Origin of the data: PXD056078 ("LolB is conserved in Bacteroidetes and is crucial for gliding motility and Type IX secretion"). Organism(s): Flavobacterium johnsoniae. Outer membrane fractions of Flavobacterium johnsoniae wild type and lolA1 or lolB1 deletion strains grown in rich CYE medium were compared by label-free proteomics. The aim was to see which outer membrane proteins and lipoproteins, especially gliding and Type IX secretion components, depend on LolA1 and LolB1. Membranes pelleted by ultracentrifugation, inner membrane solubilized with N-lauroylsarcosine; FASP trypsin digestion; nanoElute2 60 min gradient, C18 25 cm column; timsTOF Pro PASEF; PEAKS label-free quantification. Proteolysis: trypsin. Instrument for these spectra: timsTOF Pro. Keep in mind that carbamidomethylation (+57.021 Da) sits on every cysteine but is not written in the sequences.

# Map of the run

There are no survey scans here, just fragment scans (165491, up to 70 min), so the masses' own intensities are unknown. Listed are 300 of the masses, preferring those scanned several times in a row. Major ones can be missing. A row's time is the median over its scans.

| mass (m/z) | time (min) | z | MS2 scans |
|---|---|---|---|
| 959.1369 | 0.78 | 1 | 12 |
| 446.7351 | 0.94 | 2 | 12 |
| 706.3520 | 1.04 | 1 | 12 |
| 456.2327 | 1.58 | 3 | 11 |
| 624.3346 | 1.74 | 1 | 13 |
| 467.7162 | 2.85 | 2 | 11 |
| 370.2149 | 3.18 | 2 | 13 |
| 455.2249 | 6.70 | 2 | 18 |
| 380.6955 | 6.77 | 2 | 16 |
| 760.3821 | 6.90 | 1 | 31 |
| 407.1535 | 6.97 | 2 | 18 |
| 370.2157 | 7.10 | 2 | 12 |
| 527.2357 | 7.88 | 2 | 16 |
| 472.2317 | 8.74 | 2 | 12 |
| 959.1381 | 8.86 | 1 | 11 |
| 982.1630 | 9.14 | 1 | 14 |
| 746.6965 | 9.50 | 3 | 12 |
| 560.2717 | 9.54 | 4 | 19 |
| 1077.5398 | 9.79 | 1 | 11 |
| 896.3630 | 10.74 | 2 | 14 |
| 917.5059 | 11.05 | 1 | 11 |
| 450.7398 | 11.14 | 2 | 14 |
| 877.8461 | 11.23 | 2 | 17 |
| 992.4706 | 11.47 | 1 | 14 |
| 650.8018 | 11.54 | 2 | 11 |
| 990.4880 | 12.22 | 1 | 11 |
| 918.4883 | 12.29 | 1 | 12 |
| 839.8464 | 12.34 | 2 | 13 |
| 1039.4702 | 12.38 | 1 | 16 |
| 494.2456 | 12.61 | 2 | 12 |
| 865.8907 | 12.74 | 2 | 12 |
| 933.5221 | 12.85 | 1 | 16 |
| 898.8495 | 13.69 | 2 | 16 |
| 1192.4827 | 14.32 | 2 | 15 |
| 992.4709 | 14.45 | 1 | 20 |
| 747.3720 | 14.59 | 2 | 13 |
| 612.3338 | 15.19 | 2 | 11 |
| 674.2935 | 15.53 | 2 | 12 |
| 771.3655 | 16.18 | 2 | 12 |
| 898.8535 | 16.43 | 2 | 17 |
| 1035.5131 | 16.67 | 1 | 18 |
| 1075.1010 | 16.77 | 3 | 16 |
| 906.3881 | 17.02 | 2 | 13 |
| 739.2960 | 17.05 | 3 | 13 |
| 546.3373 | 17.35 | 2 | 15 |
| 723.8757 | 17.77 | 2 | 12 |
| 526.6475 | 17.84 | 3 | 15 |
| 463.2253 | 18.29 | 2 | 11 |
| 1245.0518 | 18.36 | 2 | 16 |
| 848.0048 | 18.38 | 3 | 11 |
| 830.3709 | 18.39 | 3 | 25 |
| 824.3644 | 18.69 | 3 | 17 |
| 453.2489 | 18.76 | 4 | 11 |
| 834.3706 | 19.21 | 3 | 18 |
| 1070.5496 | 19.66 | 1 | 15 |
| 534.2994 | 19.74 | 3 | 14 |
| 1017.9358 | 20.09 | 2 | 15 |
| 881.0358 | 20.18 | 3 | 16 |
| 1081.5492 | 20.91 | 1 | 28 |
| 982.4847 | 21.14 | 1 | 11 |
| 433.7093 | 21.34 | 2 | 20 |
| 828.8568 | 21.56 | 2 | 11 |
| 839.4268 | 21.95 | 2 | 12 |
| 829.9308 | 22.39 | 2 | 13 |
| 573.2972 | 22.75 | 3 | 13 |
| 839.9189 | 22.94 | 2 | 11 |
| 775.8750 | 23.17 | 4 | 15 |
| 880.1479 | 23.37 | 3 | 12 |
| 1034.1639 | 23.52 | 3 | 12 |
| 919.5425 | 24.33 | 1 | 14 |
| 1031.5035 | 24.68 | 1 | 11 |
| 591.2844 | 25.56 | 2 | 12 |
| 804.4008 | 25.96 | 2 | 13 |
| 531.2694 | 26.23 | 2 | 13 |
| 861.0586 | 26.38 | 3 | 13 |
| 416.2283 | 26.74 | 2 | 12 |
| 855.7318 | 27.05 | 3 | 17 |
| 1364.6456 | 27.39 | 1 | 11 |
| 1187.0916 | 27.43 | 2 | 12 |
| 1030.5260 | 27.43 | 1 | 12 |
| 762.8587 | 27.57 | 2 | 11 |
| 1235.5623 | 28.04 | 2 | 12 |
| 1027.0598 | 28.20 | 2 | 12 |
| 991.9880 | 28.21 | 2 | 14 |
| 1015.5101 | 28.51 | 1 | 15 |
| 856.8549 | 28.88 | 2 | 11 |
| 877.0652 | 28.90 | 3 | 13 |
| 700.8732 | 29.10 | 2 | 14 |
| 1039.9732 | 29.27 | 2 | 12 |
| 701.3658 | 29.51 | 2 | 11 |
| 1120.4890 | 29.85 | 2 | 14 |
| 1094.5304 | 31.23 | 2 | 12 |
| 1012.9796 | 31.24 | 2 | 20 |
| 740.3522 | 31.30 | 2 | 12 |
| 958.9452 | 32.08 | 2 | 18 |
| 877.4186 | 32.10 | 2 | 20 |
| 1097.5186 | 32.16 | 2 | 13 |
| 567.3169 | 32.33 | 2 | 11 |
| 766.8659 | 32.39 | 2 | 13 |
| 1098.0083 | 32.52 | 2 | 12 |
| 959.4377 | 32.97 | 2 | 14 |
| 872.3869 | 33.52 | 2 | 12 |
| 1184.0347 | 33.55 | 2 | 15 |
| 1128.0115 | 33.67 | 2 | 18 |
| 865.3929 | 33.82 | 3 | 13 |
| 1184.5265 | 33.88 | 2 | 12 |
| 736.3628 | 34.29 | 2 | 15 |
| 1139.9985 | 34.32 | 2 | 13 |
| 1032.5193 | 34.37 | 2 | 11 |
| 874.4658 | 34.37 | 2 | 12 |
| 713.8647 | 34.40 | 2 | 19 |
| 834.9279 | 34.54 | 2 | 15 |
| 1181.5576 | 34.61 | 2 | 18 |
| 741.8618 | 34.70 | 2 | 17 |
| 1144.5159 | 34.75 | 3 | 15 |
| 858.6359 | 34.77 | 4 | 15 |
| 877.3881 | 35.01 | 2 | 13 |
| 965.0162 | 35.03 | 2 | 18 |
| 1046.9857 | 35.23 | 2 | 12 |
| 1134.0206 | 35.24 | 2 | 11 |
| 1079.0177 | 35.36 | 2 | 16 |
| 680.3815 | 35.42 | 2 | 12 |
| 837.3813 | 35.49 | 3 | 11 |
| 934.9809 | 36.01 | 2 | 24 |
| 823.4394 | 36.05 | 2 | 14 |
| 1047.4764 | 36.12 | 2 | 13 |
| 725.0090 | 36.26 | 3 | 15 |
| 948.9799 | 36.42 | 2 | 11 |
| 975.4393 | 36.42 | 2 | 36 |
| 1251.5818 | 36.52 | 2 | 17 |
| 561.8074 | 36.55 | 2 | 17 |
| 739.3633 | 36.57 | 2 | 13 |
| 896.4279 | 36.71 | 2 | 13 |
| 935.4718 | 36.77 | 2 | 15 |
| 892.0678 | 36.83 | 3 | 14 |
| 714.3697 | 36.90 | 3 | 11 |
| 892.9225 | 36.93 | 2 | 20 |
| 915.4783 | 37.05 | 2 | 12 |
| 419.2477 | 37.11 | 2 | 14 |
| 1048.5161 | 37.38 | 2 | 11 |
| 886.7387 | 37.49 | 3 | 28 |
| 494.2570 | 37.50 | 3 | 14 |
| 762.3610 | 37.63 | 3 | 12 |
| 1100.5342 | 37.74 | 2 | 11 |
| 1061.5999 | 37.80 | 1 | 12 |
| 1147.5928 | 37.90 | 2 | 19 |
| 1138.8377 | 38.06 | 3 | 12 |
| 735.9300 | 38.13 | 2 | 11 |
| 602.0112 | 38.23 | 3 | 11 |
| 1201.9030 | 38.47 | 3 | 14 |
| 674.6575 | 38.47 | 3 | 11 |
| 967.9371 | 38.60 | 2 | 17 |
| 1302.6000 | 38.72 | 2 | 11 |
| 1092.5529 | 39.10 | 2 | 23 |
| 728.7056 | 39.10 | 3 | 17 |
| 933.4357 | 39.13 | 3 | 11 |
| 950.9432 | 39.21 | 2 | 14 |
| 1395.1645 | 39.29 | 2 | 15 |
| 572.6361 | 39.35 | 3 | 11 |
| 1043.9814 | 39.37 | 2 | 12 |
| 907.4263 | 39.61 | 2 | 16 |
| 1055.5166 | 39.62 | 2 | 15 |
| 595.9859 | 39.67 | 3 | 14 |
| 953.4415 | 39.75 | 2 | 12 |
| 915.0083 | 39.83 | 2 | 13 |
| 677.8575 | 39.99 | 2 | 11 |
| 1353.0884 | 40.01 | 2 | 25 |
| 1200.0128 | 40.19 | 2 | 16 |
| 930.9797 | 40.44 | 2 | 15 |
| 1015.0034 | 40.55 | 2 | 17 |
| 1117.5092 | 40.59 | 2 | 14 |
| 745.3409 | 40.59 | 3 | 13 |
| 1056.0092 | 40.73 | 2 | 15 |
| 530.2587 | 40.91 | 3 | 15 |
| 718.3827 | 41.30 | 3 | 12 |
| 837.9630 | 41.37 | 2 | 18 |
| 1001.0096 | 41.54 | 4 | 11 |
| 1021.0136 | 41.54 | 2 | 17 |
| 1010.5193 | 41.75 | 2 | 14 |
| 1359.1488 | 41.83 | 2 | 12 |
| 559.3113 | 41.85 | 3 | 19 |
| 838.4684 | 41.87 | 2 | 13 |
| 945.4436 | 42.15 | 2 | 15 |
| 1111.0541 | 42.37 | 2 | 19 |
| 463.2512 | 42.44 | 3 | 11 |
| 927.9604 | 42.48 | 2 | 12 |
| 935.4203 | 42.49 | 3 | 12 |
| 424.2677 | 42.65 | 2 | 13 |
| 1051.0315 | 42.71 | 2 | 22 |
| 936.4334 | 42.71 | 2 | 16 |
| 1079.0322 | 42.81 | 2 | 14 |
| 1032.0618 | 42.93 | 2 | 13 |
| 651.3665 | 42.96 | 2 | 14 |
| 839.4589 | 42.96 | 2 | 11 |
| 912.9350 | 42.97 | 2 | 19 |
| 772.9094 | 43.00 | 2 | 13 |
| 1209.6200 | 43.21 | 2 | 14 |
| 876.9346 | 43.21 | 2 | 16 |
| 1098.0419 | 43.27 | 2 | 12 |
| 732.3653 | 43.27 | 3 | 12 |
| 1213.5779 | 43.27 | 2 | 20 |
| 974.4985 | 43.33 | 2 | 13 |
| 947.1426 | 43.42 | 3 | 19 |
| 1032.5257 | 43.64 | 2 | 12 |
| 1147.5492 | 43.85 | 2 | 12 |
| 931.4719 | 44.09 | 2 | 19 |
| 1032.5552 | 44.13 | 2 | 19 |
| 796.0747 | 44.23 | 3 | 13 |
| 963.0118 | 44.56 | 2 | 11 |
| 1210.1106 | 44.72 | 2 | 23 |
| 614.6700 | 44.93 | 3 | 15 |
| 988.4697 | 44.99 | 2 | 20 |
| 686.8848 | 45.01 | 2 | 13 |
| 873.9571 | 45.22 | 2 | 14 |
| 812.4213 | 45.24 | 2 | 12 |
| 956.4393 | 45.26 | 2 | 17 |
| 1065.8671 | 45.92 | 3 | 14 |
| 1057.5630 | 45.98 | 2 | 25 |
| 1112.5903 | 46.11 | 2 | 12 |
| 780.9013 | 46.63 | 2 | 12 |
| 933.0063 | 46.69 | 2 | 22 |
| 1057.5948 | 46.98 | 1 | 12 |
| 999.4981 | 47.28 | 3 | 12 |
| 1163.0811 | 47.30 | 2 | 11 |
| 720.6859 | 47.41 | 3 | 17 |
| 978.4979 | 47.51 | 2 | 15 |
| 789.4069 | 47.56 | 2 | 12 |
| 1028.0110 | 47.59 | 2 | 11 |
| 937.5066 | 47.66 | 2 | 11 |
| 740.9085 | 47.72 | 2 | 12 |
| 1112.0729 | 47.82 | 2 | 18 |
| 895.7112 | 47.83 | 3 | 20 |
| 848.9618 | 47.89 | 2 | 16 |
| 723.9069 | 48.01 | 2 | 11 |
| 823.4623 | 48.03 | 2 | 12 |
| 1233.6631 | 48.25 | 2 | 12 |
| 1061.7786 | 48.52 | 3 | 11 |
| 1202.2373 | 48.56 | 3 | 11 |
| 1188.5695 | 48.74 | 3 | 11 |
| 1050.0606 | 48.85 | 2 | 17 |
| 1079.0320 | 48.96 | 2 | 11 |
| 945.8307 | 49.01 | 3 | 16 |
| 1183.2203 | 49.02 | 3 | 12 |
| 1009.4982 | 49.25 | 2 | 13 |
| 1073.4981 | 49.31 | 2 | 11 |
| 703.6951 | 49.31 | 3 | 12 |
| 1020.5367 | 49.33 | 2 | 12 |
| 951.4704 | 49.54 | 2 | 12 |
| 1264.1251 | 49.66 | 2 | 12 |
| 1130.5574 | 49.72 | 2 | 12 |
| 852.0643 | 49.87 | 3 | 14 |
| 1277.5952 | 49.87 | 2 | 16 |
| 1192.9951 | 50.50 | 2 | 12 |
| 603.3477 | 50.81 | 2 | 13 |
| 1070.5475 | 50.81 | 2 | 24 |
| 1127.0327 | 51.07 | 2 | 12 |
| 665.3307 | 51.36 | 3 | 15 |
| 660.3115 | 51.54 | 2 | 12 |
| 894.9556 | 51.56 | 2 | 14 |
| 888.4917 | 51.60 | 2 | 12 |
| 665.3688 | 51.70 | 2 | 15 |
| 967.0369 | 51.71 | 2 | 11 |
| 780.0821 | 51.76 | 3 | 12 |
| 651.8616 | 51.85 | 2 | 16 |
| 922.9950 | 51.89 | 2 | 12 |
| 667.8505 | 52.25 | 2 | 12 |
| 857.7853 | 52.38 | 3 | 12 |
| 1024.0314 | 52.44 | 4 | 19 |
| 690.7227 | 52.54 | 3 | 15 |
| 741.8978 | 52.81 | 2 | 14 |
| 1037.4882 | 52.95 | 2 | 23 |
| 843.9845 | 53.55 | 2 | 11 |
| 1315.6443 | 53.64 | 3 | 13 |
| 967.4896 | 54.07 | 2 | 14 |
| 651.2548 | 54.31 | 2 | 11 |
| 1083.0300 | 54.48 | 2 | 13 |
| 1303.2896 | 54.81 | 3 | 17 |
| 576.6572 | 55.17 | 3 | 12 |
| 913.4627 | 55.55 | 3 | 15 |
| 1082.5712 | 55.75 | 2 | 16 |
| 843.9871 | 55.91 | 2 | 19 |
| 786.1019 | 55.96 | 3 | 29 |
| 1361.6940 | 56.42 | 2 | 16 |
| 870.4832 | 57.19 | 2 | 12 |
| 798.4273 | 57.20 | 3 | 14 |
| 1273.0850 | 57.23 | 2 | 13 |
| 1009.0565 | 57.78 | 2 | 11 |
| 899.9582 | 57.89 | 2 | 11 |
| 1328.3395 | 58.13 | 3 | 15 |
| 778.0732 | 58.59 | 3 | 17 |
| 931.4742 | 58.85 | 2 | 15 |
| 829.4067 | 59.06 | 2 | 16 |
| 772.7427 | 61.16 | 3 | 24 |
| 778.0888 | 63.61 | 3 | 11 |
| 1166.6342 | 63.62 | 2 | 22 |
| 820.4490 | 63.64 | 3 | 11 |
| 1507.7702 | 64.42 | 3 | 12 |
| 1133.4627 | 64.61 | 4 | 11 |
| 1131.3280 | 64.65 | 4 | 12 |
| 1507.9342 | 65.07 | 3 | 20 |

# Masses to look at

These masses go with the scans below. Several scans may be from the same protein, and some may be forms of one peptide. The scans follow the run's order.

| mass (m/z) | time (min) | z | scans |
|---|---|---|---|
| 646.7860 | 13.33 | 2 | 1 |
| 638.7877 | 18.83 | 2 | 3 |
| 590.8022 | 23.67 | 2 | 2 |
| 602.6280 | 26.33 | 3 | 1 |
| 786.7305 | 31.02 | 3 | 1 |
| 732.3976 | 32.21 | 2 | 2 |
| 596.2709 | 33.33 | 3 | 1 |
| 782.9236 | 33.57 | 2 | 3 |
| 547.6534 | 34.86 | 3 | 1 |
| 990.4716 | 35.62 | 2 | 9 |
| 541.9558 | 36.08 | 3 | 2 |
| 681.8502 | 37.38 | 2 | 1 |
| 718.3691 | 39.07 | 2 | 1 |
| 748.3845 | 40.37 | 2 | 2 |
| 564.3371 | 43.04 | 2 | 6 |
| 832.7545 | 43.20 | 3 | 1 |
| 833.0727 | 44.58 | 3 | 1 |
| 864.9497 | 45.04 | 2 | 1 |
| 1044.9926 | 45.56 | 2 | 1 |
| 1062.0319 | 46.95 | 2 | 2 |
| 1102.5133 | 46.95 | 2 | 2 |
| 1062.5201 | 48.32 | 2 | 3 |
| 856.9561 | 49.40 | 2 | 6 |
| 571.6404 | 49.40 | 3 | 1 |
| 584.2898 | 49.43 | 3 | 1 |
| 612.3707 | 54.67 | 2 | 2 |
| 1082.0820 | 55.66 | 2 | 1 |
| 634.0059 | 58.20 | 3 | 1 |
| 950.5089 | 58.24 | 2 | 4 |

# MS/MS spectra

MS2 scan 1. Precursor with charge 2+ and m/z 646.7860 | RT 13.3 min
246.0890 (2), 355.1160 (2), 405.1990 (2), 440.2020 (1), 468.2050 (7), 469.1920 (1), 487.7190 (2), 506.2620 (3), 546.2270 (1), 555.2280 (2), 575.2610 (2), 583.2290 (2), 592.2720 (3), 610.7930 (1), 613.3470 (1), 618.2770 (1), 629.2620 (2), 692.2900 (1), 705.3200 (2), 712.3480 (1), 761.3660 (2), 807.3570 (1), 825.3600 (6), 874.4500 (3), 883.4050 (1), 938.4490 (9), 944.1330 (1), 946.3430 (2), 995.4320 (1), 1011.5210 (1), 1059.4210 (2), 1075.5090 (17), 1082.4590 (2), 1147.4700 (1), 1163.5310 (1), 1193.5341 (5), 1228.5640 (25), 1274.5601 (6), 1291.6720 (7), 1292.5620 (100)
What each peak is:
825.36 y7
938.45 y8 +L
1075.51 y9 +H
618.28 y10^2 +C
355.12 b3 +GCH
468.21 b4 +L
583.23 b5 +D
946.34 b8 +SEM(ox)
1059.42 b9 +I
761.37 y7-64
807.36 y7-18
874.45 y8-64
1082.46 b10-64
1292.56 parent
Top candidate: GCHLDSEM(ox)ISK (high)
From: Hydrogenase accessory protein HypB (Fjoh_3904, A5FD02)

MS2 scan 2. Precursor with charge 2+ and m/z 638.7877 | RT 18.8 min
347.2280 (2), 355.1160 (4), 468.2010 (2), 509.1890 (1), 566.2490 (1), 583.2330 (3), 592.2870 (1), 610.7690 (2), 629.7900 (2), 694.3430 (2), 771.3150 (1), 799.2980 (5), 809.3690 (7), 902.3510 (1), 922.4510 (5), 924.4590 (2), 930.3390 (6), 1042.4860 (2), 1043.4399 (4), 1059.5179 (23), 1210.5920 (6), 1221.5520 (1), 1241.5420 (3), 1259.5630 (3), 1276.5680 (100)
Compared with scan 1, the neutral mass is about 16.00 Da lighter. Shared peaks include that scan's b3, b4 and b5. Shifted by that mass: that scan's b8 to 930.34, b9 to 1043.44, y7 to 809.37, y8 to 922.45, y9 to 1059.52.
What each peak is:
347.23 y3 +ISK
694.34 y6 +SEM
809.37 y7 +D
922.45 y8 +L
1059.52 y9 +H
355.12 b3 +GCH
468.20 b4 +L
583.23 b5 +D
799.30 b7 +SE
930.34 b8 +M
1043.44 b9 +I
1042.49 y9-17
902.35 a8
629.79 parent-18^2
1276.57 parent
Top candidate: GCHLDSEMISK (high)
From: Hydrogenase accessory protein HypB (Fjoh_3904, A5FD02)

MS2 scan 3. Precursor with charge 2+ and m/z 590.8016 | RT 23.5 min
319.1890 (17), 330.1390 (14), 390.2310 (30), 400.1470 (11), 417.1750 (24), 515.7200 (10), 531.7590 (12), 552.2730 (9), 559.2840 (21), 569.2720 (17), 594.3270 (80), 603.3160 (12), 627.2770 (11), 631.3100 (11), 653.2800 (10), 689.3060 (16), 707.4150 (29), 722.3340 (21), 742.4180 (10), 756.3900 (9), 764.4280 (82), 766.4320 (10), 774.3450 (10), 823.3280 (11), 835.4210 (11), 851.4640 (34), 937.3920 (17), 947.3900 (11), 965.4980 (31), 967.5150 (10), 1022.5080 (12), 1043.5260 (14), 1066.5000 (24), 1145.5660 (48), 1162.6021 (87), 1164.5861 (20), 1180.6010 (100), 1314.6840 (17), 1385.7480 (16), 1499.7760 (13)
What each peak is:
390.23 y4
594.33 y6 +GF
707.42 y7 +L
764.43 y8 +G
851.46 y9 +S
965.50 y10 +N
1022.51 y11 +G
330.14 b4
417.18 b5 +S
531.76 y12-17^2
400.15 b5-17
569.27 b7-18
627.28 b8-17
774.35 b9-17
Top candidate: TGGNSGLGFATAK (high)
From: Short-chain dehydrogenase/reductase SDR (Fjoh_1994, A5FIE3)

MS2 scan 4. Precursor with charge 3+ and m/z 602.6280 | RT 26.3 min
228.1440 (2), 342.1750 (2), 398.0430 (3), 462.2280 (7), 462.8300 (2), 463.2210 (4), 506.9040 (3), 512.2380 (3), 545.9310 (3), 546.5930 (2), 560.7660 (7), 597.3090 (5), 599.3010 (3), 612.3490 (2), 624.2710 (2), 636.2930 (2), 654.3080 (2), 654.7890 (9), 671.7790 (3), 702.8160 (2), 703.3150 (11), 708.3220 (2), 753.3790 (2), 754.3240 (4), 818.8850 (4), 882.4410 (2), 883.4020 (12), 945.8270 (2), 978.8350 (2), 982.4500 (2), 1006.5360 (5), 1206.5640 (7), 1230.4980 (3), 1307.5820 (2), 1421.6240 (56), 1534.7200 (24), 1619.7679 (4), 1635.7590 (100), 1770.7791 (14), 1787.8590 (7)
What each peak is: nothing assigned
Top candidate: unknown

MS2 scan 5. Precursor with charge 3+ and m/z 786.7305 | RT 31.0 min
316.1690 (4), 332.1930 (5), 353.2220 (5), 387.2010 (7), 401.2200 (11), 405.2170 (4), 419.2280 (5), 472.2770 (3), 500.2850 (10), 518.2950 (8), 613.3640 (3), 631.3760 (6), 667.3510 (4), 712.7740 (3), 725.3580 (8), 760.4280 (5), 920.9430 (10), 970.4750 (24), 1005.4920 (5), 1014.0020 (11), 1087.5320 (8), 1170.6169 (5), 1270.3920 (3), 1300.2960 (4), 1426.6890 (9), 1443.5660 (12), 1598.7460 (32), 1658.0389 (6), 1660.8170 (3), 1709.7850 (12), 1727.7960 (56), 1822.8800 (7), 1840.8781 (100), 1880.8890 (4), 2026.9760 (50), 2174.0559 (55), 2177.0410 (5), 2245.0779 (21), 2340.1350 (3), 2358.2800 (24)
What each peak is:
1426.69 y12
1598.75 y14 +GD
1727.80 y15 +E
1840.88 y16 +I
920.94 y16^2
970.48 y17^2 +V
2026.98 y18 +S
1014.00 y18^2
2174.06 y19 +F
1087.53 y19^2
725.36 y19^3
2245.08 y20 +A
332.19 b3 +IAF
419.23 b4 +S
518.30 b5 +V
631.38 b6 +I
760.43 b7 +E
1709.79 y15-18
1822.88 y16-18
1005.49 y18-17^2
401.22 b4-18
500.29 b5-18
613.36 b6-18
Top candidate: IAFSVIEGDQQTTNDADRIHK (fairly high)
From: Hydrogenase accessory protein HypB (Fjoh_3904, A5FD02)

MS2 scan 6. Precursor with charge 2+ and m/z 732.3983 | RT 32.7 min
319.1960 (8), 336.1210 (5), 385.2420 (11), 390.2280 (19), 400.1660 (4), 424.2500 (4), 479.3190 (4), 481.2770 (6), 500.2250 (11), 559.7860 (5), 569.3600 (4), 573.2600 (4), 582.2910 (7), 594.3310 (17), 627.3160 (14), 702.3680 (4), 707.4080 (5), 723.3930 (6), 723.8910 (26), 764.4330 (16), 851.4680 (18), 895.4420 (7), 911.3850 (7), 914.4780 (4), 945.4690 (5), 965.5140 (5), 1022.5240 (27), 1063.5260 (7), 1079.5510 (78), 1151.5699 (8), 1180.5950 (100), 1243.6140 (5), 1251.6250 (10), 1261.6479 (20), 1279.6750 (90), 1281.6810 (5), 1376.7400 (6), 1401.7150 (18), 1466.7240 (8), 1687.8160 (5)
Relative to scan 3, this peptide measures about 283.19 Da heavier. Recurring here: scan 3's y4, y6, y7, y8, y9, y10 and y11.
What each peak is:
319.20 y3 +TAK
390.23 y4 +A
594.33 y6 +GF
707.41 y7 +L
764.43 y8 +G
851.47 y9 +S
965.51 y10 +N
1022.52 y11 +G
1079.55 y12 +G
1180.60 y13 +T
1279.68 y14 +V
385.24 b4
582.29 y13-17^2
1261.65 y14-18
424.25 b5-18
481.28 b6-18
723.39 parent-18^2
723.89 parent-17^2
Top candidate: AIVTGGNSGLGFATAK (high)
From: Short-chain dehydrogenase/reductase SDR (Fjoh_1994, A5FIE3)

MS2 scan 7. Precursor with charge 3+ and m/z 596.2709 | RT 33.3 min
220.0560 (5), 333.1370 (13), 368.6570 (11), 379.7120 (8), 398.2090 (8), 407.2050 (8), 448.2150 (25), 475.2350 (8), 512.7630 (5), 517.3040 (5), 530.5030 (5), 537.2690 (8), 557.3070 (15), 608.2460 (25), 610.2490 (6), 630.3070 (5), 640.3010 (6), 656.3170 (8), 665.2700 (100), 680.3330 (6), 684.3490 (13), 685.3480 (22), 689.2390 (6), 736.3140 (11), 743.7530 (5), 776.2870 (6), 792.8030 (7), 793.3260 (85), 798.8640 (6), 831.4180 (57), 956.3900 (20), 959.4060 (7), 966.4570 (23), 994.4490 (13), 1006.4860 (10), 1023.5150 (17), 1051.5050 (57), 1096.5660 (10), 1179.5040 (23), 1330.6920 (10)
What each peak is:
448.22 y4
608.25 y5 +C
665.27 y6 +G
333.14 y6^2
736.31 y7 +A
368.66 y7^2
793.33 y8 +G
956.39 y9 +Y
684.35 b6
831.42 b7 +F
1051.51 b9 +YG
407.21 b7-18^2
Top candidate: NATHLFFYGAGCGTDR (high)
From: BadF-type ATPase (SAMN05444388_10259, A0A1M6XRI9)

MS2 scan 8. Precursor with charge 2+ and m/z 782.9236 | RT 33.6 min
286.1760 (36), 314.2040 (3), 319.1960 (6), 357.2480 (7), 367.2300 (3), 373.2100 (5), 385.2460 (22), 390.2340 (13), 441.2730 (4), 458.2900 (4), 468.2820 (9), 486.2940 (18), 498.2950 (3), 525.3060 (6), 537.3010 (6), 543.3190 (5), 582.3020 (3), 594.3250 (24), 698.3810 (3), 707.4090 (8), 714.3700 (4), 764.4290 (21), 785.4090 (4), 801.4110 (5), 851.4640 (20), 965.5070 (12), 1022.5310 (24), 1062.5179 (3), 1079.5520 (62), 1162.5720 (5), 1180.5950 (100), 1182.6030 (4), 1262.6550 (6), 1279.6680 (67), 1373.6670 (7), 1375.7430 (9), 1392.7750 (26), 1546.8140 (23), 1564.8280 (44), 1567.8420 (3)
Compared with scan 6, this peptide measures about 101.05 Da heavier. The peaks in common include scan 6's y7, y8, y9, y10, y11, y12, y13 and y14. Moved by the same mass: that scan's b4 to 486.29 (b5 here).
What each peak is:
319.20 y3 +TAK
390.23 y4 +A
537.30 y5 +F
594.33 y6 +G
707.41 y7 +L
764.43 y8 +G
851.46 y9 +S
965.51 y10 +N
1022.53 y11 +G
1079.55 y12 +G
1180.60 y13 +T
1279.67 y14 +V
286.18 b3 +TAI
385.25 b4 +V
486.29 b5 +T
543.32 b6 +G
714.37 b8 +GN
801.41 b9 +S
373.21 y4-17
1062.52 y12-17
1162.57 y13-18
1262.66 y14-17
1375.74 y15-17
367.23 b4-18
468.28 b5-18
525.31 b6-18
357.25 a4
1564.83 parent
Top candidate: TAIVTGGNSGLGFATAK (high)
From: Short-chain dehydrogenase/reductase SDR (Fjoh_1994, A5FIE3)

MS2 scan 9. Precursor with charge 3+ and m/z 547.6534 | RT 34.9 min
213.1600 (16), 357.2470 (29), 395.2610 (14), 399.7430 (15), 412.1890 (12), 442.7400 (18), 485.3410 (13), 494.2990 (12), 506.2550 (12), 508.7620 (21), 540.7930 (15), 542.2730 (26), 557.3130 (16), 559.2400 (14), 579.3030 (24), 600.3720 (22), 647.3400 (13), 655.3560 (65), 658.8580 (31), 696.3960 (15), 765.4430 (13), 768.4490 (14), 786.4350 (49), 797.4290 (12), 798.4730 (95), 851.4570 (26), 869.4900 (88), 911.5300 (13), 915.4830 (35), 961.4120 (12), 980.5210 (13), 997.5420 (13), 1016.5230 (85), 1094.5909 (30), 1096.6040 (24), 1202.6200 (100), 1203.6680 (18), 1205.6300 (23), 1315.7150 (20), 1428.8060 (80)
What each peak is:
357.25 y3 +PLK
485.34 y4 +K
600.37 y5 +D
786.44 y7 +GE
915.48 y8 +E
1016.52 y9 +T
508.76 y9^2
1202.62 y11 +SV
1315.72 y12 +I
1428.81 y13 +I
213.16 b2 +IV
Top candidate: IVIISVTEGEDKPLK (high)
From: Hydrogenase accessory protein HypB (Fjoh_3904, A5FD02)

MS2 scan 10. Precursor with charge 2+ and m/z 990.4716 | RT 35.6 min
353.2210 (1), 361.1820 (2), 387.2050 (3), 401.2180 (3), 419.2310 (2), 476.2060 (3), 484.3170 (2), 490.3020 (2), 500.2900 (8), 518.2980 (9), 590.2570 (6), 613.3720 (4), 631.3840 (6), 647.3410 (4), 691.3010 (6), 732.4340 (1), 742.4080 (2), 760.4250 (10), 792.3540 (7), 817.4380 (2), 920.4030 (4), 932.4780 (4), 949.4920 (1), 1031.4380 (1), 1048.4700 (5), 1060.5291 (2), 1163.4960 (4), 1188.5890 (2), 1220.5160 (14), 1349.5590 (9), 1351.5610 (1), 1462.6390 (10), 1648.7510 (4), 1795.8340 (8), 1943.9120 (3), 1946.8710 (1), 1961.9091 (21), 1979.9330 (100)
Relative to scan 5, this peptide measures about 378.24 Da lighter. Recurring here: that scan's b4, b5, b6 and b7. Shifted by that mass: that scan's y12 to 1048.47 (y9 here), y14 to 1220.52 (y11 here), y15 to 1349.56 (y12 here), y16 to 1462.64 (y13 here), y18 to 1648.75 (y15 here).
What each peak is:
361.18 y3 +ADR
476.21 y4 +D
590.26 y5 +N
691.30 y6 +T
792.35 y7 +T
920.40 y8 +Q
1048.47 y9 +Q
1163.50 y10 +D
1220.52 y11 +G
1349.56 y12 +E
1462.64 y13 +I
1648.75 y15 +SV
1795.83 y16 +F
419.23 b4
518.30 b5 +V
631.38 b6 +I
760.43 b7 +E
817.44 b8 +G
932.48 b9 +D
1060.53 b10 +Q
1188.59 b11 +Q
1031.44 y9-17
401.22 b4-18
500.29 b5-18
613.37 b6-18
742.41 b7-18
490.30 a5
732.43 a7
1979.93 parent
Top candidate: IAFSVIEGDQQTTNDADR (high)
From: Hydrogenase accessory protein HypB (Fjoh_3904, A5FD02)

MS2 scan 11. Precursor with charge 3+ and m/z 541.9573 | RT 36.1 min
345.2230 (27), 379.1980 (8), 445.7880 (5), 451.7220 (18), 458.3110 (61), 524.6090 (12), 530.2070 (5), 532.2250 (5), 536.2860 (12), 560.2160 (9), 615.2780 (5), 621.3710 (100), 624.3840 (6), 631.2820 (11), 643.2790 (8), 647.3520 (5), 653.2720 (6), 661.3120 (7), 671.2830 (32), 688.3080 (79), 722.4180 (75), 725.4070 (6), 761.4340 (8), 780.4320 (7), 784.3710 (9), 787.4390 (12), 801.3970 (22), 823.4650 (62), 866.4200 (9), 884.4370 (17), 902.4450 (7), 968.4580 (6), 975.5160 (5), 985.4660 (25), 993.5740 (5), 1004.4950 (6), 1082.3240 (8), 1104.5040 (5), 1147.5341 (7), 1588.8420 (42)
What each peak is:
345.22 y3 +IGR
458.31 y4 +I
621.37 y5 +Y
722.42 y6 +T
823.47 y7 +T
993.57 y9 +GI
631.28 b5
688.31 b6 +G
801.40 b7 +I
902.45 b8 +T
451.72 b8^2
671.28 b6-17
784.37 b7-17
884.44 b8-18
985.47 b9-18
536.29 parent-17^3
Top candidate: KLCDNGITTYIIGR (high)
From: Short-chain dehydrogenase/reductase SDR (Fjoh_1994, A5FIE3)

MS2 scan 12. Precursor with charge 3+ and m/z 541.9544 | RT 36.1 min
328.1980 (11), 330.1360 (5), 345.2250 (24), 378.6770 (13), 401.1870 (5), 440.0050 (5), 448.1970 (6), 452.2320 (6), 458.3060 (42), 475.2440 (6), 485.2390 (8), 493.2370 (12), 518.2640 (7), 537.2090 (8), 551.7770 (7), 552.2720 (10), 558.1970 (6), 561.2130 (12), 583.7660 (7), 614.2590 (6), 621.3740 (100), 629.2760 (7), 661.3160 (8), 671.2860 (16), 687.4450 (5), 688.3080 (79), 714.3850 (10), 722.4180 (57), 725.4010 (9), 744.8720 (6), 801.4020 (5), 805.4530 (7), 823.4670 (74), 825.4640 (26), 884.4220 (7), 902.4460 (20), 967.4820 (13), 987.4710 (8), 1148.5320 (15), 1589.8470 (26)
The same precursor as scan 11 and at about the same time. Recurring here: that scan's b6, b7, b8, y3, y4, y5, y6 and y7.
What each peak is:
345.23 y3 +IGR
458.31 y4 +I
621.37 y5 +Y
722.42 y6 +T
823.47 y7 +T
688.31 b6
801.40 b7 +I
902.45 b8 +T
328.20 y3-17
805.45 y7-18
614.26 b5-17
671.29 b6-17
884.42 b8-18
493.24 b9-18^2
1148.53 b10-18
Top candidate: KLCDNGITTYIIGR (fairly high)
From: Short-chain dehydrogenase/reductase SDR (Fjoh_1994, A5FIE3)

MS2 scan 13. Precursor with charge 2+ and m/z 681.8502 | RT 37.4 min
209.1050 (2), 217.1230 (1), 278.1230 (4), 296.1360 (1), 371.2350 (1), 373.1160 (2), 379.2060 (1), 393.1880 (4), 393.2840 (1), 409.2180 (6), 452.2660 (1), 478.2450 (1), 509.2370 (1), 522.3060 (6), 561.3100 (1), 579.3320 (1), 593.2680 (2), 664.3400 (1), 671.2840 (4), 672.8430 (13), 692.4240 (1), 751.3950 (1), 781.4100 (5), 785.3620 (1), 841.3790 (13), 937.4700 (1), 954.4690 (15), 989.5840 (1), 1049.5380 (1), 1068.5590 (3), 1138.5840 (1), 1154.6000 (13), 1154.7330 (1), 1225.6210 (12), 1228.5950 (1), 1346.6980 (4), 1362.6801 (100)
What each peak is: nothing assigned
Top candidate: no reliable match

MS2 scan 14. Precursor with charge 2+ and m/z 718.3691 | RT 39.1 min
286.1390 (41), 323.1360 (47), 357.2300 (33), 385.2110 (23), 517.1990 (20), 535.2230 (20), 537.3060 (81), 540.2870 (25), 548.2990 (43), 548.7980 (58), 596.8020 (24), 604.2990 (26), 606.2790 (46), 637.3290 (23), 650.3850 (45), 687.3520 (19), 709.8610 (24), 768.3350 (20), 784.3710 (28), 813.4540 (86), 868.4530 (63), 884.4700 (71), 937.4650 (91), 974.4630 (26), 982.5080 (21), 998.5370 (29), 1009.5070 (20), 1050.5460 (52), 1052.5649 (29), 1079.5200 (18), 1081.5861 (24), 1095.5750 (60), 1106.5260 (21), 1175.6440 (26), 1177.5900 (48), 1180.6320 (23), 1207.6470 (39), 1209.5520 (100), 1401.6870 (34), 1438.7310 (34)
What each peak is:
537.31 y5
650.39 y6 +L
813.45 y7 +Y
998.54 y9 +NA
1095.58 y10 +P
548.30 y10^2
596.80 y11-17^2
323.14 b3-18
535.22 b5-17
768.34 b7-18
709.86 parent-17^2
548.80 y10^2 13C
Top candidate: EPNPNAYLATFAK (high)
From: BadF-type ATPase (SAMN05444388_10259, A0A1M6XRI9)
Probable co-eluting peptide: DIGVISYNDTPLK [z=2] - b3 286.14, b4 385.21, y8 937.47, y9 1050.55

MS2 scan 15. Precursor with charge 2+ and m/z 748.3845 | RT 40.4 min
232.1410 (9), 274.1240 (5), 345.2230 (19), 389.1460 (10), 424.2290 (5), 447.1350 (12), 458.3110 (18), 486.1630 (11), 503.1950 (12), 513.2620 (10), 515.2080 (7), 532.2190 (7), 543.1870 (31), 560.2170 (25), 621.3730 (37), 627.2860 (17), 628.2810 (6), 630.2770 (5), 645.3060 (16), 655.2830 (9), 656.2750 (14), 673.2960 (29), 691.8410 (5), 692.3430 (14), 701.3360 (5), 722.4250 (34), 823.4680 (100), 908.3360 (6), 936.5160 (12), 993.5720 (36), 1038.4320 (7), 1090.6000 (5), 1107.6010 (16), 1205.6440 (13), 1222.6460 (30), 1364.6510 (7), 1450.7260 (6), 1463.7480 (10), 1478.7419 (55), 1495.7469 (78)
Against scan 12, the neutral mass is about 128.09 Da lighter. Shared peaks include scan 12's y3, y4, y5, y6 and y7. Shifted by that mass: that scan's b6 to 560.22 (b5 here).
What each peak is:
232.14 y2 +GR
345.22 y3 +I
458.31 y4 +I
621.37 y5 +Y
722.43 y6 +T
823.47 y7 +T
993.57 y9 +GI
1107.60 y10 +N
1222.65 y11 +D
691.84 y12^2 +C
274.12 b2 +LC
389.15 b3 +D
503.20 b4 +N
560.22 b5 +G
673.30 b6 +I
1090.60 y10-17
1364.65 y12-18
486.16 b4-17
543.19 b5-17
655.28 b6-18
656.28 b6-17
532.22 a5
645.31 a6
Top candidate: LCDNGITTYIIGR (high)
From: Short-chain dehydrogenase/reductase SDR (Fjoh_1994, A5FIE3)

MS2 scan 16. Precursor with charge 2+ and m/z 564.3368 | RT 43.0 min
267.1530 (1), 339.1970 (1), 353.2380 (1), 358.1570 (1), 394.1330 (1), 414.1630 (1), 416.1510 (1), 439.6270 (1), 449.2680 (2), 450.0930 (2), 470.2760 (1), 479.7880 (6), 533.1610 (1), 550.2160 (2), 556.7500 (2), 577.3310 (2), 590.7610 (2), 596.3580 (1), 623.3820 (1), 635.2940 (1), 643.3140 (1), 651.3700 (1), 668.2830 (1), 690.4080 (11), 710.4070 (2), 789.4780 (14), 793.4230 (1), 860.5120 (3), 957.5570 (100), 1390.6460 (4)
What each peak is:
690.41 y6
789.48 y7 +V
860.51 y8 +A
957.56 y9 +P
339.20 b4
470.28 y9-18^2
Top candidate: GIPAVIESITK (fairly high)
From: Short-chain dehydrogenase/reductase SDR (Fjoh_1994, A5FIE3)

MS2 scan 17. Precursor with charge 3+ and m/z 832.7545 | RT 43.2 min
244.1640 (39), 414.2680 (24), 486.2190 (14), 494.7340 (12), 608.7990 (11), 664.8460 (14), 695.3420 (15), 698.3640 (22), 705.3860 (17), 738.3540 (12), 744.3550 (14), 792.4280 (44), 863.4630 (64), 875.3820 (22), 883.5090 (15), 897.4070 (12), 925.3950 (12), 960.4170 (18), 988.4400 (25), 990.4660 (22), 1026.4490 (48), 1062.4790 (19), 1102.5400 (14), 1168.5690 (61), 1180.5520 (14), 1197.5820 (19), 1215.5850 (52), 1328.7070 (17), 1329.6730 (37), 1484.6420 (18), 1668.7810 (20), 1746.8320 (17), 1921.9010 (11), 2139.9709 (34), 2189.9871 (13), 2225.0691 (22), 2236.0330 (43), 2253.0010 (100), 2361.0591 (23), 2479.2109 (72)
What each peak is:
244.16 y2 +PK
414.27 y4 +GI
705.39 y6 +QY
792.43 y7 +S
863.46 y8 +A
1168.57 y11 +SSM
698.36 y13^2 +NI
875.38 b9
988.44 b10 +I
494.73 b10^2
1215.59 b12 +IN
664.85 b13^2 +I
2139.97 b21
486.22 b10-17^2
1197.58 b12-18
2236.03 b22-17
Top candidate: NMKENGGGSIINISSMASQYGIPK (fairly high)
From: Short-chain dehydrogenase/reductase SDR (Fjoh_1994, A5FIE3)

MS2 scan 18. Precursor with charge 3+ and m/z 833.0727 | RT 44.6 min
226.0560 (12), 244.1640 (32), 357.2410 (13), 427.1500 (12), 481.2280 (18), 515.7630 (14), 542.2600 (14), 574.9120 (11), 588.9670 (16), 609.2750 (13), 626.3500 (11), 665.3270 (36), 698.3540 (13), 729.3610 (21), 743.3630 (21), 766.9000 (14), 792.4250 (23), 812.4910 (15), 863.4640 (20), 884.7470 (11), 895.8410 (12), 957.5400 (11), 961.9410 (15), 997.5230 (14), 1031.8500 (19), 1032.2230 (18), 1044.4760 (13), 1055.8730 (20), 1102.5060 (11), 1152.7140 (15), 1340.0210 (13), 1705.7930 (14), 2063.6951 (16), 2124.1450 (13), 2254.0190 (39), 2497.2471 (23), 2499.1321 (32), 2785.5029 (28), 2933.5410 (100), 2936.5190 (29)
What each peak is:
244.16 y2 +PK
792.43 y7
863.46 y8 +A
698.35 y13^2
1102.51 b11
665.33 b13^2 +NI
1705.79 b17
2254.02 b22
743.36 b15-18^2
Top candidate: NMKEN(deam)GGGSIINISSMASQYGIPK (low); else N(deam)MKENGGGSIINISSMASQYGIPK (very low)
The doubt is over which residue is modified.
From: Short-chain dehydrogenase/reductase SDR (Fjoh_1994, A5FIE3), if the peptide is right

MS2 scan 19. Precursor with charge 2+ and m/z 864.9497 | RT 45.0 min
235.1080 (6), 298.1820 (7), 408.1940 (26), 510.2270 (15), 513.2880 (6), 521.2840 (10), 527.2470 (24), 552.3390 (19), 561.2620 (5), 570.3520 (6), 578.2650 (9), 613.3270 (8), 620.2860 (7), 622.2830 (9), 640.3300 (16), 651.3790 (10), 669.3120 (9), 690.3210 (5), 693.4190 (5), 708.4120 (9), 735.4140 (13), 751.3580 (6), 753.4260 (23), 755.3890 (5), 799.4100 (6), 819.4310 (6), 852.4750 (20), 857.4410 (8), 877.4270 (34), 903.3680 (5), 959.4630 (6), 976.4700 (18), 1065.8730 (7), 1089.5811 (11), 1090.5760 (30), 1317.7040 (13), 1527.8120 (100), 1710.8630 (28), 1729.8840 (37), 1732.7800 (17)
What each peak is:
408.19 y3 +NM(ox)K
521.28 y4 +I
877.43 y8
976.47 y9 +V
1089.58 y10 +L
1317.70 y12 +DI
1527.81 y14 +PI
527.25 b5
640.33 b6 +I
753.43 b7 +L
852.48 b8 +V
561.26 y5-17
959.46 y9-17
799.41 y15-17^2
510.23 b5-17
735.41 b7-18
552.34 int PIDIL
Top candidate: NSPIDILVNNAGINM(ox)K (high)
From: Short-chain dehydrogenase/reductase SDR (Fjoh_1994, A5FIE3)

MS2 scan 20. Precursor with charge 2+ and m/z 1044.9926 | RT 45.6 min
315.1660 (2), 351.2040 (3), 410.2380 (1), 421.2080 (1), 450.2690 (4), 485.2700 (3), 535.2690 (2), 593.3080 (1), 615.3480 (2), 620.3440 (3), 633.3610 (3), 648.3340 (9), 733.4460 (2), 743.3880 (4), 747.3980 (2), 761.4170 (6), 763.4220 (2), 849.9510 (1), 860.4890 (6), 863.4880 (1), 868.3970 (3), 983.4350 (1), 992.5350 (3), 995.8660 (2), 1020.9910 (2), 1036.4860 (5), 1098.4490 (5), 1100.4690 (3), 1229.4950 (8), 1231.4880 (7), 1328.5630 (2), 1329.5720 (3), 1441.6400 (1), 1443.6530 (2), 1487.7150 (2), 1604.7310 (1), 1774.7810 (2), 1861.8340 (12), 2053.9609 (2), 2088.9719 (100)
What each peak is:
351.20 y3 +FGK
450.27 y4 +V
868.40 y8
983.44 y9 +D
1098.45 y10 +D
1229.50 y11 +M
1328.56 y12 +V
1441.64 y13 +I
1604.73 y14 +Y
1774.78 y16 +LG
1861.83 y17 +S
315.17 b3 +VQS
485.27 b5 +LG
648.33 b6 +Y
761.42 b7 +I
860.49 b8 +V
410.24 b4-18
1036.49 parent-17^2
2088.97 parent
421.21 int SLGY
1329.57 y12 13C
Top candidate: VQSLGYIVMDDCSGNVFGK (high)
From: BadF-type ATPase (SAMN05444388_10259, A0A1M6XRI9)

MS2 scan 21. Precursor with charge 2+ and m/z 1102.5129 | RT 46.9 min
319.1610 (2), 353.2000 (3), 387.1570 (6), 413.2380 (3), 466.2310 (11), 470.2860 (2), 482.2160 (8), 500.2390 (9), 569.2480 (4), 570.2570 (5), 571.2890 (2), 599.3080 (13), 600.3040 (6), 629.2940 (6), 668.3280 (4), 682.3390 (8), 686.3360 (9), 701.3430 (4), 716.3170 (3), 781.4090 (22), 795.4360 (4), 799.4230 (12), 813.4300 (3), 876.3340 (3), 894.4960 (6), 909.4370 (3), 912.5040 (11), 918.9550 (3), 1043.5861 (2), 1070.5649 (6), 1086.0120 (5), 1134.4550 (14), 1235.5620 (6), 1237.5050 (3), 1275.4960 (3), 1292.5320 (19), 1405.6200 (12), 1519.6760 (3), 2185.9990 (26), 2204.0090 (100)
What each peak is:
319.16 y3 +DGK
466.23 y4 +F
629.29 y5 +Y
716.32 y6 +S
1134.46 y10
1292.53 y12 +GT
1405.62 y13 +L
909.44 y17^2
387.16 b4
500.24 b5 +I
599.31 b6 +V
686.34 b7 +S
799.42 b8 +I
912.50 b9 +L
1070.56 b11 +GT
1275.50 y12-17
482.22 b5-18
668.33 b7-18
781.41 b8-18
894.50 b9-18
2204.01 parent
413.24 int EAIV
Top candidate: GEEAIVSILGTGSNCSYFDGK (high)
From: BadF-type ATPase (SAMN05444388_10259, A0A1M6XRI9)

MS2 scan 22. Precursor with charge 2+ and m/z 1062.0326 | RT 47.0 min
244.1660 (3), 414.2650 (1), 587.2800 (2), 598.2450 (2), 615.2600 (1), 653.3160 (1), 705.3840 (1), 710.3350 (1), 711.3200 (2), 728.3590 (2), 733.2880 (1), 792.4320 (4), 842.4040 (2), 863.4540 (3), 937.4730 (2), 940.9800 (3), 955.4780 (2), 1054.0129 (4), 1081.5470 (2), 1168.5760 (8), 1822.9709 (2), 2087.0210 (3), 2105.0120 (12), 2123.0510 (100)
Compared with scan 17, the neutral mass is about 373.19 Da lighter. Recurring here: that scan's y2, y4, y6, y7, y8 and y11. Moved by the same mass: that scan's b12 to 842.40 (b9 here).
What each peak is:
244.17 y2 +PK
414.27 y4 +GI
705.38 y6 +QY
792.43 y7 +S
863.45 y8 +A
1081.55 y10 +SM
1168.58 y11 +S
1822.97 y18
728.36 b8
842.40 b9 +N
955.48 b10 +I
598.25 b7-17
710.34 b8-18
711.32 b8-17
937.47 b10-18
2123.05 parent
Top candidate: ENGGGSIINISSMASQYGIPK (high)
From: Short-chain dehydrogenase/reductase SDR (Fjoh_1994, A5FIE3)

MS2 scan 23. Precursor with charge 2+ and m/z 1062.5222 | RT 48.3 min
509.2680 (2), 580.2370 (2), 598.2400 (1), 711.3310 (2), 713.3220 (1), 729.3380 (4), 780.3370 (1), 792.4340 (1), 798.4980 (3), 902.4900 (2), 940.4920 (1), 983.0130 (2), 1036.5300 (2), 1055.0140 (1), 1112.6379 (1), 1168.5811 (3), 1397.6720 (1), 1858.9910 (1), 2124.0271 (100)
Against scan 22, this peptide measures about 0.98 Da heavier. Shared peaks include scan 22's y7 and y11. Shifted by that mass: scan 22's b8 to 729.34.
What each peak is:
792.43 y7
1168.58 y11
940.49 y19^2
729.34 b8
598.24 b7-18
711.33 b8-18
2124.03 parent
Top candidate: EN(deam)GGGSIINISSMASQYGIPK (low)
From: Short-chain dehydrogenase/reductase SDR (Fjoh_1994, A5FIE3), if the peptide is right

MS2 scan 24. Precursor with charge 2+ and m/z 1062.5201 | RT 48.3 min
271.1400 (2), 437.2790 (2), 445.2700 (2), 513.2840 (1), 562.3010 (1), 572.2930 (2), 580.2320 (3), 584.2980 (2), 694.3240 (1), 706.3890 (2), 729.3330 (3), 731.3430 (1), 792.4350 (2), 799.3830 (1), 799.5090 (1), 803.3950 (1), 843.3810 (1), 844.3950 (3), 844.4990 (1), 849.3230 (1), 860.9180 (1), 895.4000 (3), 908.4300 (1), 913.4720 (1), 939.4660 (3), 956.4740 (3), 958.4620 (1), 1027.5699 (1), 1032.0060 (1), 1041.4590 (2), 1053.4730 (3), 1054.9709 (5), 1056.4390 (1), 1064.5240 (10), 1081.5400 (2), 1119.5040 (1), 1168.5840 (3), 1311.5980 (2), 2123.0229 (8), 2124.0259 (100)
Compared with scan 22, this peptide measures about 0.97 Da heavier. Shared peaks include scan 22's y7, y10 and y11. Shifted by that mass: scan 22's b8 to 729.33, b9 to 843.38, b10 to 956.47.
What each peak is:
792.44 y7
1081.54 y10 +SMA
1168.58 y11 +S
729.33 b8
843.38 b9 +N
956.47 b10 +I
1064.52 y10-17
2124.03 parent
Top candidate: EN(deam)GGGSIINISSMASQYGIPK (low)
From: Short-chain dehydrogenase/reductase SDR (Fjoh_1994, A5FIE3), if the peptide is right

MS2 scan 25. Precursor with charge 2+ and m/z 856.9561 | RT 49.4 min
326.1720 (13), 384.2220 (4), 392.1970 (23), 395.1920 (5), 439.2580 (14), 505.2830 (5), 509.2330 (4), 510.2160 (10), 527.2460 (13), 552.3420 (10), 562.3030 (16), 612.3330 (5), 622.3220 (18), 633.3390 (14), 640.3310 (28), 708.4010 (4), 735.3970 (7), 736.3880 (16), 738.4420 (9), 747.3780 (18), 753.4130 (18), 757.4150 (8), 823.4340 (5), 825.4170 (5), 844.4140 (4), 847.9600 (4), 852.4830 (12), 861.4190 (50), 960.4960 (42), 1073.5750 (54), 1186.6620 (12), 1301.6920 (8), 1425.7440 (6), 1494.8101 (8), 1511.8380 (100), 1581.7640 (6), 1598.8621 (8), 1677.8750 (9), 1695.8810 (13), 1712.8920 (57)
Relative to scan 19, this peptide measures about 15.99 Da lighter. The peaks in common include that scan's b5, b6, b7 and b8. Moved by the same mass: scan 19's y3 to 392.20, y9 to 960.50, y10 to 1073.58, y12 to 1301.69, y14 to 1511.84.
What each peak is:
392.20 y3 +NMK
505.28 y4 +I
562.30 y5 +G
633.34 y6 +A
747.38 y7 +N
861.42 y8 +N
960.50 y9 +V
1073.58 y10 +L
1186.66 y11 +I
1301.69 y12 +D
1511.84 y14 +PI
1598.86 y15 +S
527.25 b5
640.33 b6 +I
753.41 b7 +L
852.48 b8 +V
1494.81 y14-17
395.19 b4-17
509.23 b5-18
510.22 b5-17
622.32 b6-18
735.40 b7-18
736.39 b7-17
612.33 a6
847.96 parent-18^2
1712.89 parent
326.17 int PID
439.26 int PIDI
552.34 int PIDIL
Top candidate: NSPIDILVNNAGINMK (high)
From: Short-chain dehydrogenase/reductase SDR (Fjoh_1994, A5FIE3)

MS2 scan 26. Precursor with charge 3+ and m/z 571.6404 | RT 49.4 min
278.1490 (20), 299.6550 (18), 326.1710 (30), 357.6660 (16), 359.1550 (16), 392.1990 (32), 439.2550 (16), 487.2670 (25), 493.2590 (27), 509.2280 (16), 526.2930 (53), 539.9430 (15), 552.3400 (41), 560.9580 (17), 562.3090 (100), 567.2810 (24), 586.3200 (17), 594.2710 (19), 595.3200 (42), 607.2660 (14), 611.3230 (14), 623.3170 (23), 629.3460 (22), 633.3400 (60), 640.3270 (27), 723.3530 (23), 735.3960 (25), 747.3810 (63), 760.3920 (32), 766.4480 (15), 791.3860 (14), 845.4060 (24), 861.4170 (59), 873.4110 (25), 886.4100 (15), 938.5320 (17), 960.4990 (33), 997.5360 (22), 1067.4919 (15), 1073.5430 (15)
The same neutral mass as scan 25, in a different charge state and at about the same time. Recurring here: scan 25's b6, y3, y5, y6, y7, y8 and y9.
What each peak is:
278.15 y2 +MK
392.20 y3 +N
562.31 y5 +GI
633.34 y6 +A
747.38 y7 +N
861.42 y8 +N
960.50 y9 +V
640.33 b6
487.27 y4-18
509.23 b5-18
735.40 b7-18
326.17 int PID
439.26 int PIDI
552.34 int PIDIL
Top candidate: NSPIDILVNNAGINMK (high)
From: Short-chain dehydrogenase/reductase SDR (Fjoh_1994, A5FIE3)

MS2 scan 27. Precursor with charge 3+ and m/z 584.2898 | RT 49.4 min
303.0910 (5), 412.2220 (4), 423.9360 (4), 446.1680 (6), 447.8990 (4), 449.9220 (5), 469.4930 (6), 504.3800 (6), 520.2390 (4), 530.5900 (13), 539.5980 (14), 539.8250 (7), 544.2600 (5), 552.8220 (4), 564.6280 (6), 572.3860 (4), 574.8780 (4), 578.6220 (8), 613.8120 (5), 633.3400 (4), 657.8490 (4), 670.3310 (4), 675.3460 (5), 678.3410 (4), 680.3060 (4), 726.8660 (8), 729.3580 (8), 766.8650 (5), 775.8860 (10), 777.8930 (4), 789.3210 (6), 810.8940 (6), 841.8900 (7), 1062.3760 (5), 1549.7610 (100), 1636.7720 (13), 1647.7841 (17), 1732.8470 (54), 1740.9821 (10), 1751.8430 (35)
What each peak is: nothing assigned
Top candidate: no reliable match

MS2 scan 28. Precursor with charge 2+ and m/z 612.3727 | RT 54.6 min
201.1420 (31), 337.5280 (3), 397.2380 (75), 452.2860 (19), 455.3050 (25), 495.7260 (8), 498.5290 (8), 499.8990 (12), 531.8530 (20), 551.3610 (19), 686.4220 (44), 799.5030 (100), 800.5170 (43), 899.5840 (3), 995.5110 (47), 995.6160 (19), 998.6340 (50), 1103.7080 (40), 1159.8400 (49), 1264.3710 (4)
What each peak is:
686.42 y8
799.50 y9 +I
995.62 y11 +PV
Top candidate: DLPVIGAIIGAGK (fairly high)
From: DUF4393 domain-containing protein (Fjoh_3573, A5FDZ0)

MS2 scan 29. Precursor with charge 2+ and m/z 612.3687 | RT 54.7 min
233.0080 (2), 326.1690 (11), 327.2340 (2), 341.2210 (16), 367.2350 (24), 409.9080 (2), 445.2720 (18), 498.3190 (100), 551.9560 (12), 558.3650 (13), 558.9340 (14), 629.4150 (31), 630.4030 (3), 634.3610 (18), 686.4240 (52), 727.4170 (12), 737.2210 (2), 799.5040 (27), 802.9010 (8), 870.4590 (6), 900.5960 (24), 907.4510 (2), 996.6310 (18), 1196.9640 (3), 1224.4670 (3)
What each peak is:
445.27 y5
558.37 y6 +I
686.42 y8 +GA
799.50 y9 +I
498.32 y11^2 +PV
326.17 b3 +DLP
341.22 int VIGA
367.24 int PVIG
Top candidate: DLPVIGAIIGAGK (high)
From: DUF4393 domain-containing protein (Fjoh_3573, A5FDZ0)

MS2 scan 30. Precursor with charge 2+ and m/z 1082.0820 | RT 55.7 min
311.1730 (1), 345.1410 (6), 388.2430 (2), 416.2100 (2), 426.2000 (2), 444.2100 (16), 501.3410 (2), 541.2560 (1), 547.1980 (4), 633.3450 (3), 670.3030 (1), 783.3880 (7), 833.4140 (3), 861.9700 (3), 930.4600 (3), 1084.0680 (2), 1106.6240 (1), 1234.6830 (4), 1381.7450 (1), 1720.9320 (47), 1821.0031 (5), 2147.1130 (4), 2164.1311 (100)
What each peak is: nothing assigned
Top candidate: unassigned
Several fragments fit a peptide of similar m/z: TDGAVPEIFGANYNTLLAGIK [z=2] - b4 345.14, b5 444.21, y5 501.34, b7 670.30, b8 783.39, b9 930.46, y10 1106.62, y12 1234.68, y13 1381.75, y16 1720.93

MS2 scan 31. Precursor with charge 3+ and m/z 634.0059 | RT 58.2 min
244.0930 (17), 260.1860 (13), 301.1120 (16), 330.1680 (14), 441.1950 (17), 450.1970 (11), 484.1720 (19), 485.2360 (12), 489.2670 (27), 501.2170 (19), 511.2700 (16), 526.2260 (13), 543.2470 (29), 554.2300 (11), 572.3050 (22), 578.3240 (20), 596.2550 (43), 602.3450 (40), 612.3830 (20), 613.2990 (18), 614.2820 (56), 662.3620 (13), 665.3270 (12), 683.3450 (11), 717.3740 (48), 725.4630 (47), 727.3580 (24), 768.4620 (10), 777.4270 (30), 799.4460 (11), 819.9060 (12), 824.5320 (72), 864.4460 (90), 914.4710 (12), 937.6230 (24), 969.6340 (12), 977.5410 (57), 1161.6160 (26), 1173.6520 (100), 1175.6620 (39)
What each peak is:
489.27 y4
602.35 y5 +L
717.37 y6 +D
864.45 y7 +F
977.54 y8 +I
1173.65 y10 +PV
543.25 b5
614.28 b6 +A
727.36 b7 +I
578.32 y10-18^2
244.09 int EN
301.11 int GEN
572.31 int PVIFD
Top candidate: EIGENAIPVIFDLNDLK (high)
From: Short-chain dehydrogenase/reductase SDR (Fjoh_1994, A5FIE3)

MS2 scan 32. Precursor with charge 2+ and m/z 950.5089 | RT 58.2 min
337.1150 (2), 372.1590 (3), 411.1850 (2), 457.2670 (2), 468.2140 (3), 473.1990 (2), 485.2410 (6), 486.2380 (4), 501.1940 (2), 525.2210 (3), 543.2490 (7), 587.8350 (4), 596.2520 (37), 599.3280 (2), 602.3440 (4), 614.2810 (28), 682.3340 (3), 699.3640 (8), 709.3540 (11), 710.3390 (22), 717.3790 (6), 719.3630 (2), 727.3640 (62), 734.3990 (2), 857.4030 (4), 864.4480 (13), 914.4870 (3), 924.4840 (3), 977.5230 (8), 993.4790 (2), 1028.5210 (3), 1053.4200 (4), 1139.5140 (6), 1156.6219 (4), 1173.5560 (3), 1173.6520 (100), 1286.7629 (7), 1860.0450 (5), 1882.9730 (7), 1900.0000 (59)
The same neutral mass as scan 31, at another charge and at about the same time. Recurring here: that scan's b5, b6, b7, y5, y6, y7, y8 and y10.
What each peak is:
602.34 y5
717.38 y6 +D
864.45 y7 +F
977.52 y8 +I
1173.65 y10 +PV
543.25 b5
614.28 b6 +A
727.36 b7 +I
699.36 y6-18
1156.62 y10-17
411.19 b4-18
709.35 b7-18
710.34 b7-17
1900.00 parent
Top candidate: EIGENAIPVIFDLNDLK (fairly high)
From: Short-chain dehydrogenase/reductase SDR (Fjoh_1994, A5FIE3)

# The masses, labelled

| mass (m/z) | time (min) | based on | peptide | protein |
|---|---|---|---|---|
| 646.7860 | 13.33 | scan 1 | GCHLDSEM(ox)ISK | Hydrogenase accessory protein HypB (A5FD02) |
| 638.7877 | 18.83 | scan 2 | GCHLDSEMISK | Hydrogenase accessory protein HypB (A5FD02) |
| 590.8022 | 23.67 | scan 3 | TGGNSGLGFATAK | Short-chain dehydrogenase/reductase SDR (A5FIE3) |
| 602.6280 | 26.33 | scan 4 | no label | - |
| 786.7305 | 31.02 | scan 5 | IAFSVIEGDQQTTNDADRIHK | Hydrogenase accessory protein HypB (A5FD02) |
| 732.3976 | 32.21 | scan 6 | AIVTGGNSGLGFATAK | Short-chain dehydrogenase/reductase SDR (A5FIE3) |
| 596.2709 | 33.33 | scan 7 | NATHLFFYGAGCGTDR | BadF-type ATPase (A0A1M6XRI9) |
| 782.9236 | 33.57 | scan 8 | TAIVTGGNSGLGFATAK | Short-chain dehydrogenase/reductase SDR (A5FIE3) |
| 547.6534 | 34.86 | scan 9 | IVIISVTEGEDKPLK | Hydrogenase accessory protein HypB (A5FD02) |
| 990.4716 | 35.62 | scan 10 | IAFSVIEGDQQTTNDADR | Hydrogenase accessory protein HypB (A5FD02) |
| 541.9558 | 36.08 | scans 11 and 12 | KLCDNGITTYIIGR | Short-chain dehydrogenase/reductase SDR (A5FIE3) |
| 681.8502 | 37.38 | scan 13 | no label | - |
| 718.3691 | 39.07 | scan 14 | EPNPNAYLATFAK | BadF-type ATPase (A0A1M6XRI9) |
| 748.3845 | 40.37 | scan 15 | LCDNGITTYIIGR | Short-chain dehydrogenase/reductase SDR (A5FIE3) |
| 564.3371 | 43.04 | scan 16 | GIPAVIESITK | Short-chain dehydrogenase/reductase SDR (A5FIE3) |
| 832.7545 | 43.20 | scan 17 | NMKENGGGSIINISSMASQYGIPK | Short-chain dehydrogenase/reductase SDR (A5FIE3) |
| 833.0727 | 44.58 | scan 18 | NMKEN(deam)GGGSIINISSMASQYGIPK (only a guess) | Short-chain dehydrogenase/reductase SDR (A5FIE3), if the peptide is right |
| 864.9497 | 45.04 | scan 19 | NSPIDILVNNAGINM(ox)K | Short-chain dehydrogenase/reductase SDR (A5FIE3) |
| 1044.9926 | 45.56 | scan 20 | VQSLGYIVMDDCSGNVFGK | BadF-type ATPase (A0A1M6XRI9) |
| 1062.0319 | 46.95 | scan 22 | ENGGGSIINISSMASQYGIPK | Short-chain dehydrogenase/reductase SDR (A5FIE3) |
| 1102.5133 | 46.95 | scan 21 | GEEAIVSILGTGSNCSYFDGK | BadF-type ATPase (A0A1M6XRI9) |
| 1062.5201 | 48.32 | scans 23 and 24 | EN(deam)GGGSIINISSMASQYGIPK (uncertain) | Short-chain dehydrogenase/reductase SDR (A5FIE3), if the peptide is right |
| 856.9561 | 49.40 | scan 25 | NSPIDILVNNAGINMK | Short-chain dehydrogenase/reductase SDR (A5FIE3) |
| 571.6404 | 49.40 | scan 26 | NSPIDILVNNAGINMK | Short-chain dehydrogenase/reductase SDR (A5FIE3) |
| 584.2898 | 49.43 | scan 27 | no label | - |
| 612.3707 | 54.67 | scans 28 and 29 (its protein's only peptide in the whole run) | DLPVIGAIIGAGK | DUF4393 domain-containing protein (A5FDZ0) (rests on one peptide) |
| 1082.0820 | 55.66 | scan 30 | no label | - |
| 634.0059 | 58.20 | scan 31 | EIGENAIPVIFDLNDLK | Short-chain dehydrogenase/reductase SDR (A5FIE3) |
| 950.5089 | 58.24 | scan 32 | EIGENAIPVIFDLNDLK | Short-chain dehydrogenase/reductase SDR (A5FIE3) |

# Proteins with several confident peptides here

- Scans 1, 2, 5, 9 and 10: 4 peptides of Hydrogenase accessory protein HypB (Fjoh_3904, A5FD02). These scans cover residues 126-146, 159-169 and 204-218 of its 284 residues.
- Scans 3, 6, 8, 11, 12, 15, 16, 17, 19, 22, 25, 26, 31 and 32: 10 peptides of Short-chain dehydrogenase/reductase SDR (Fjoh_1994, A5FIE3). These scans cover residues 5-35, 46-89 and 121-144 of its 245 residues. Scans 18, 23 and 24 may belong here too.
- Scans 7, 14, 20 and 21: 4 peptides of BadF-type ATPase (SAMN05444388_10259, A0A1M6XRI9). These scans cover residues 58-73, 108-128, 134-152 and 189-201 of its 283 residues.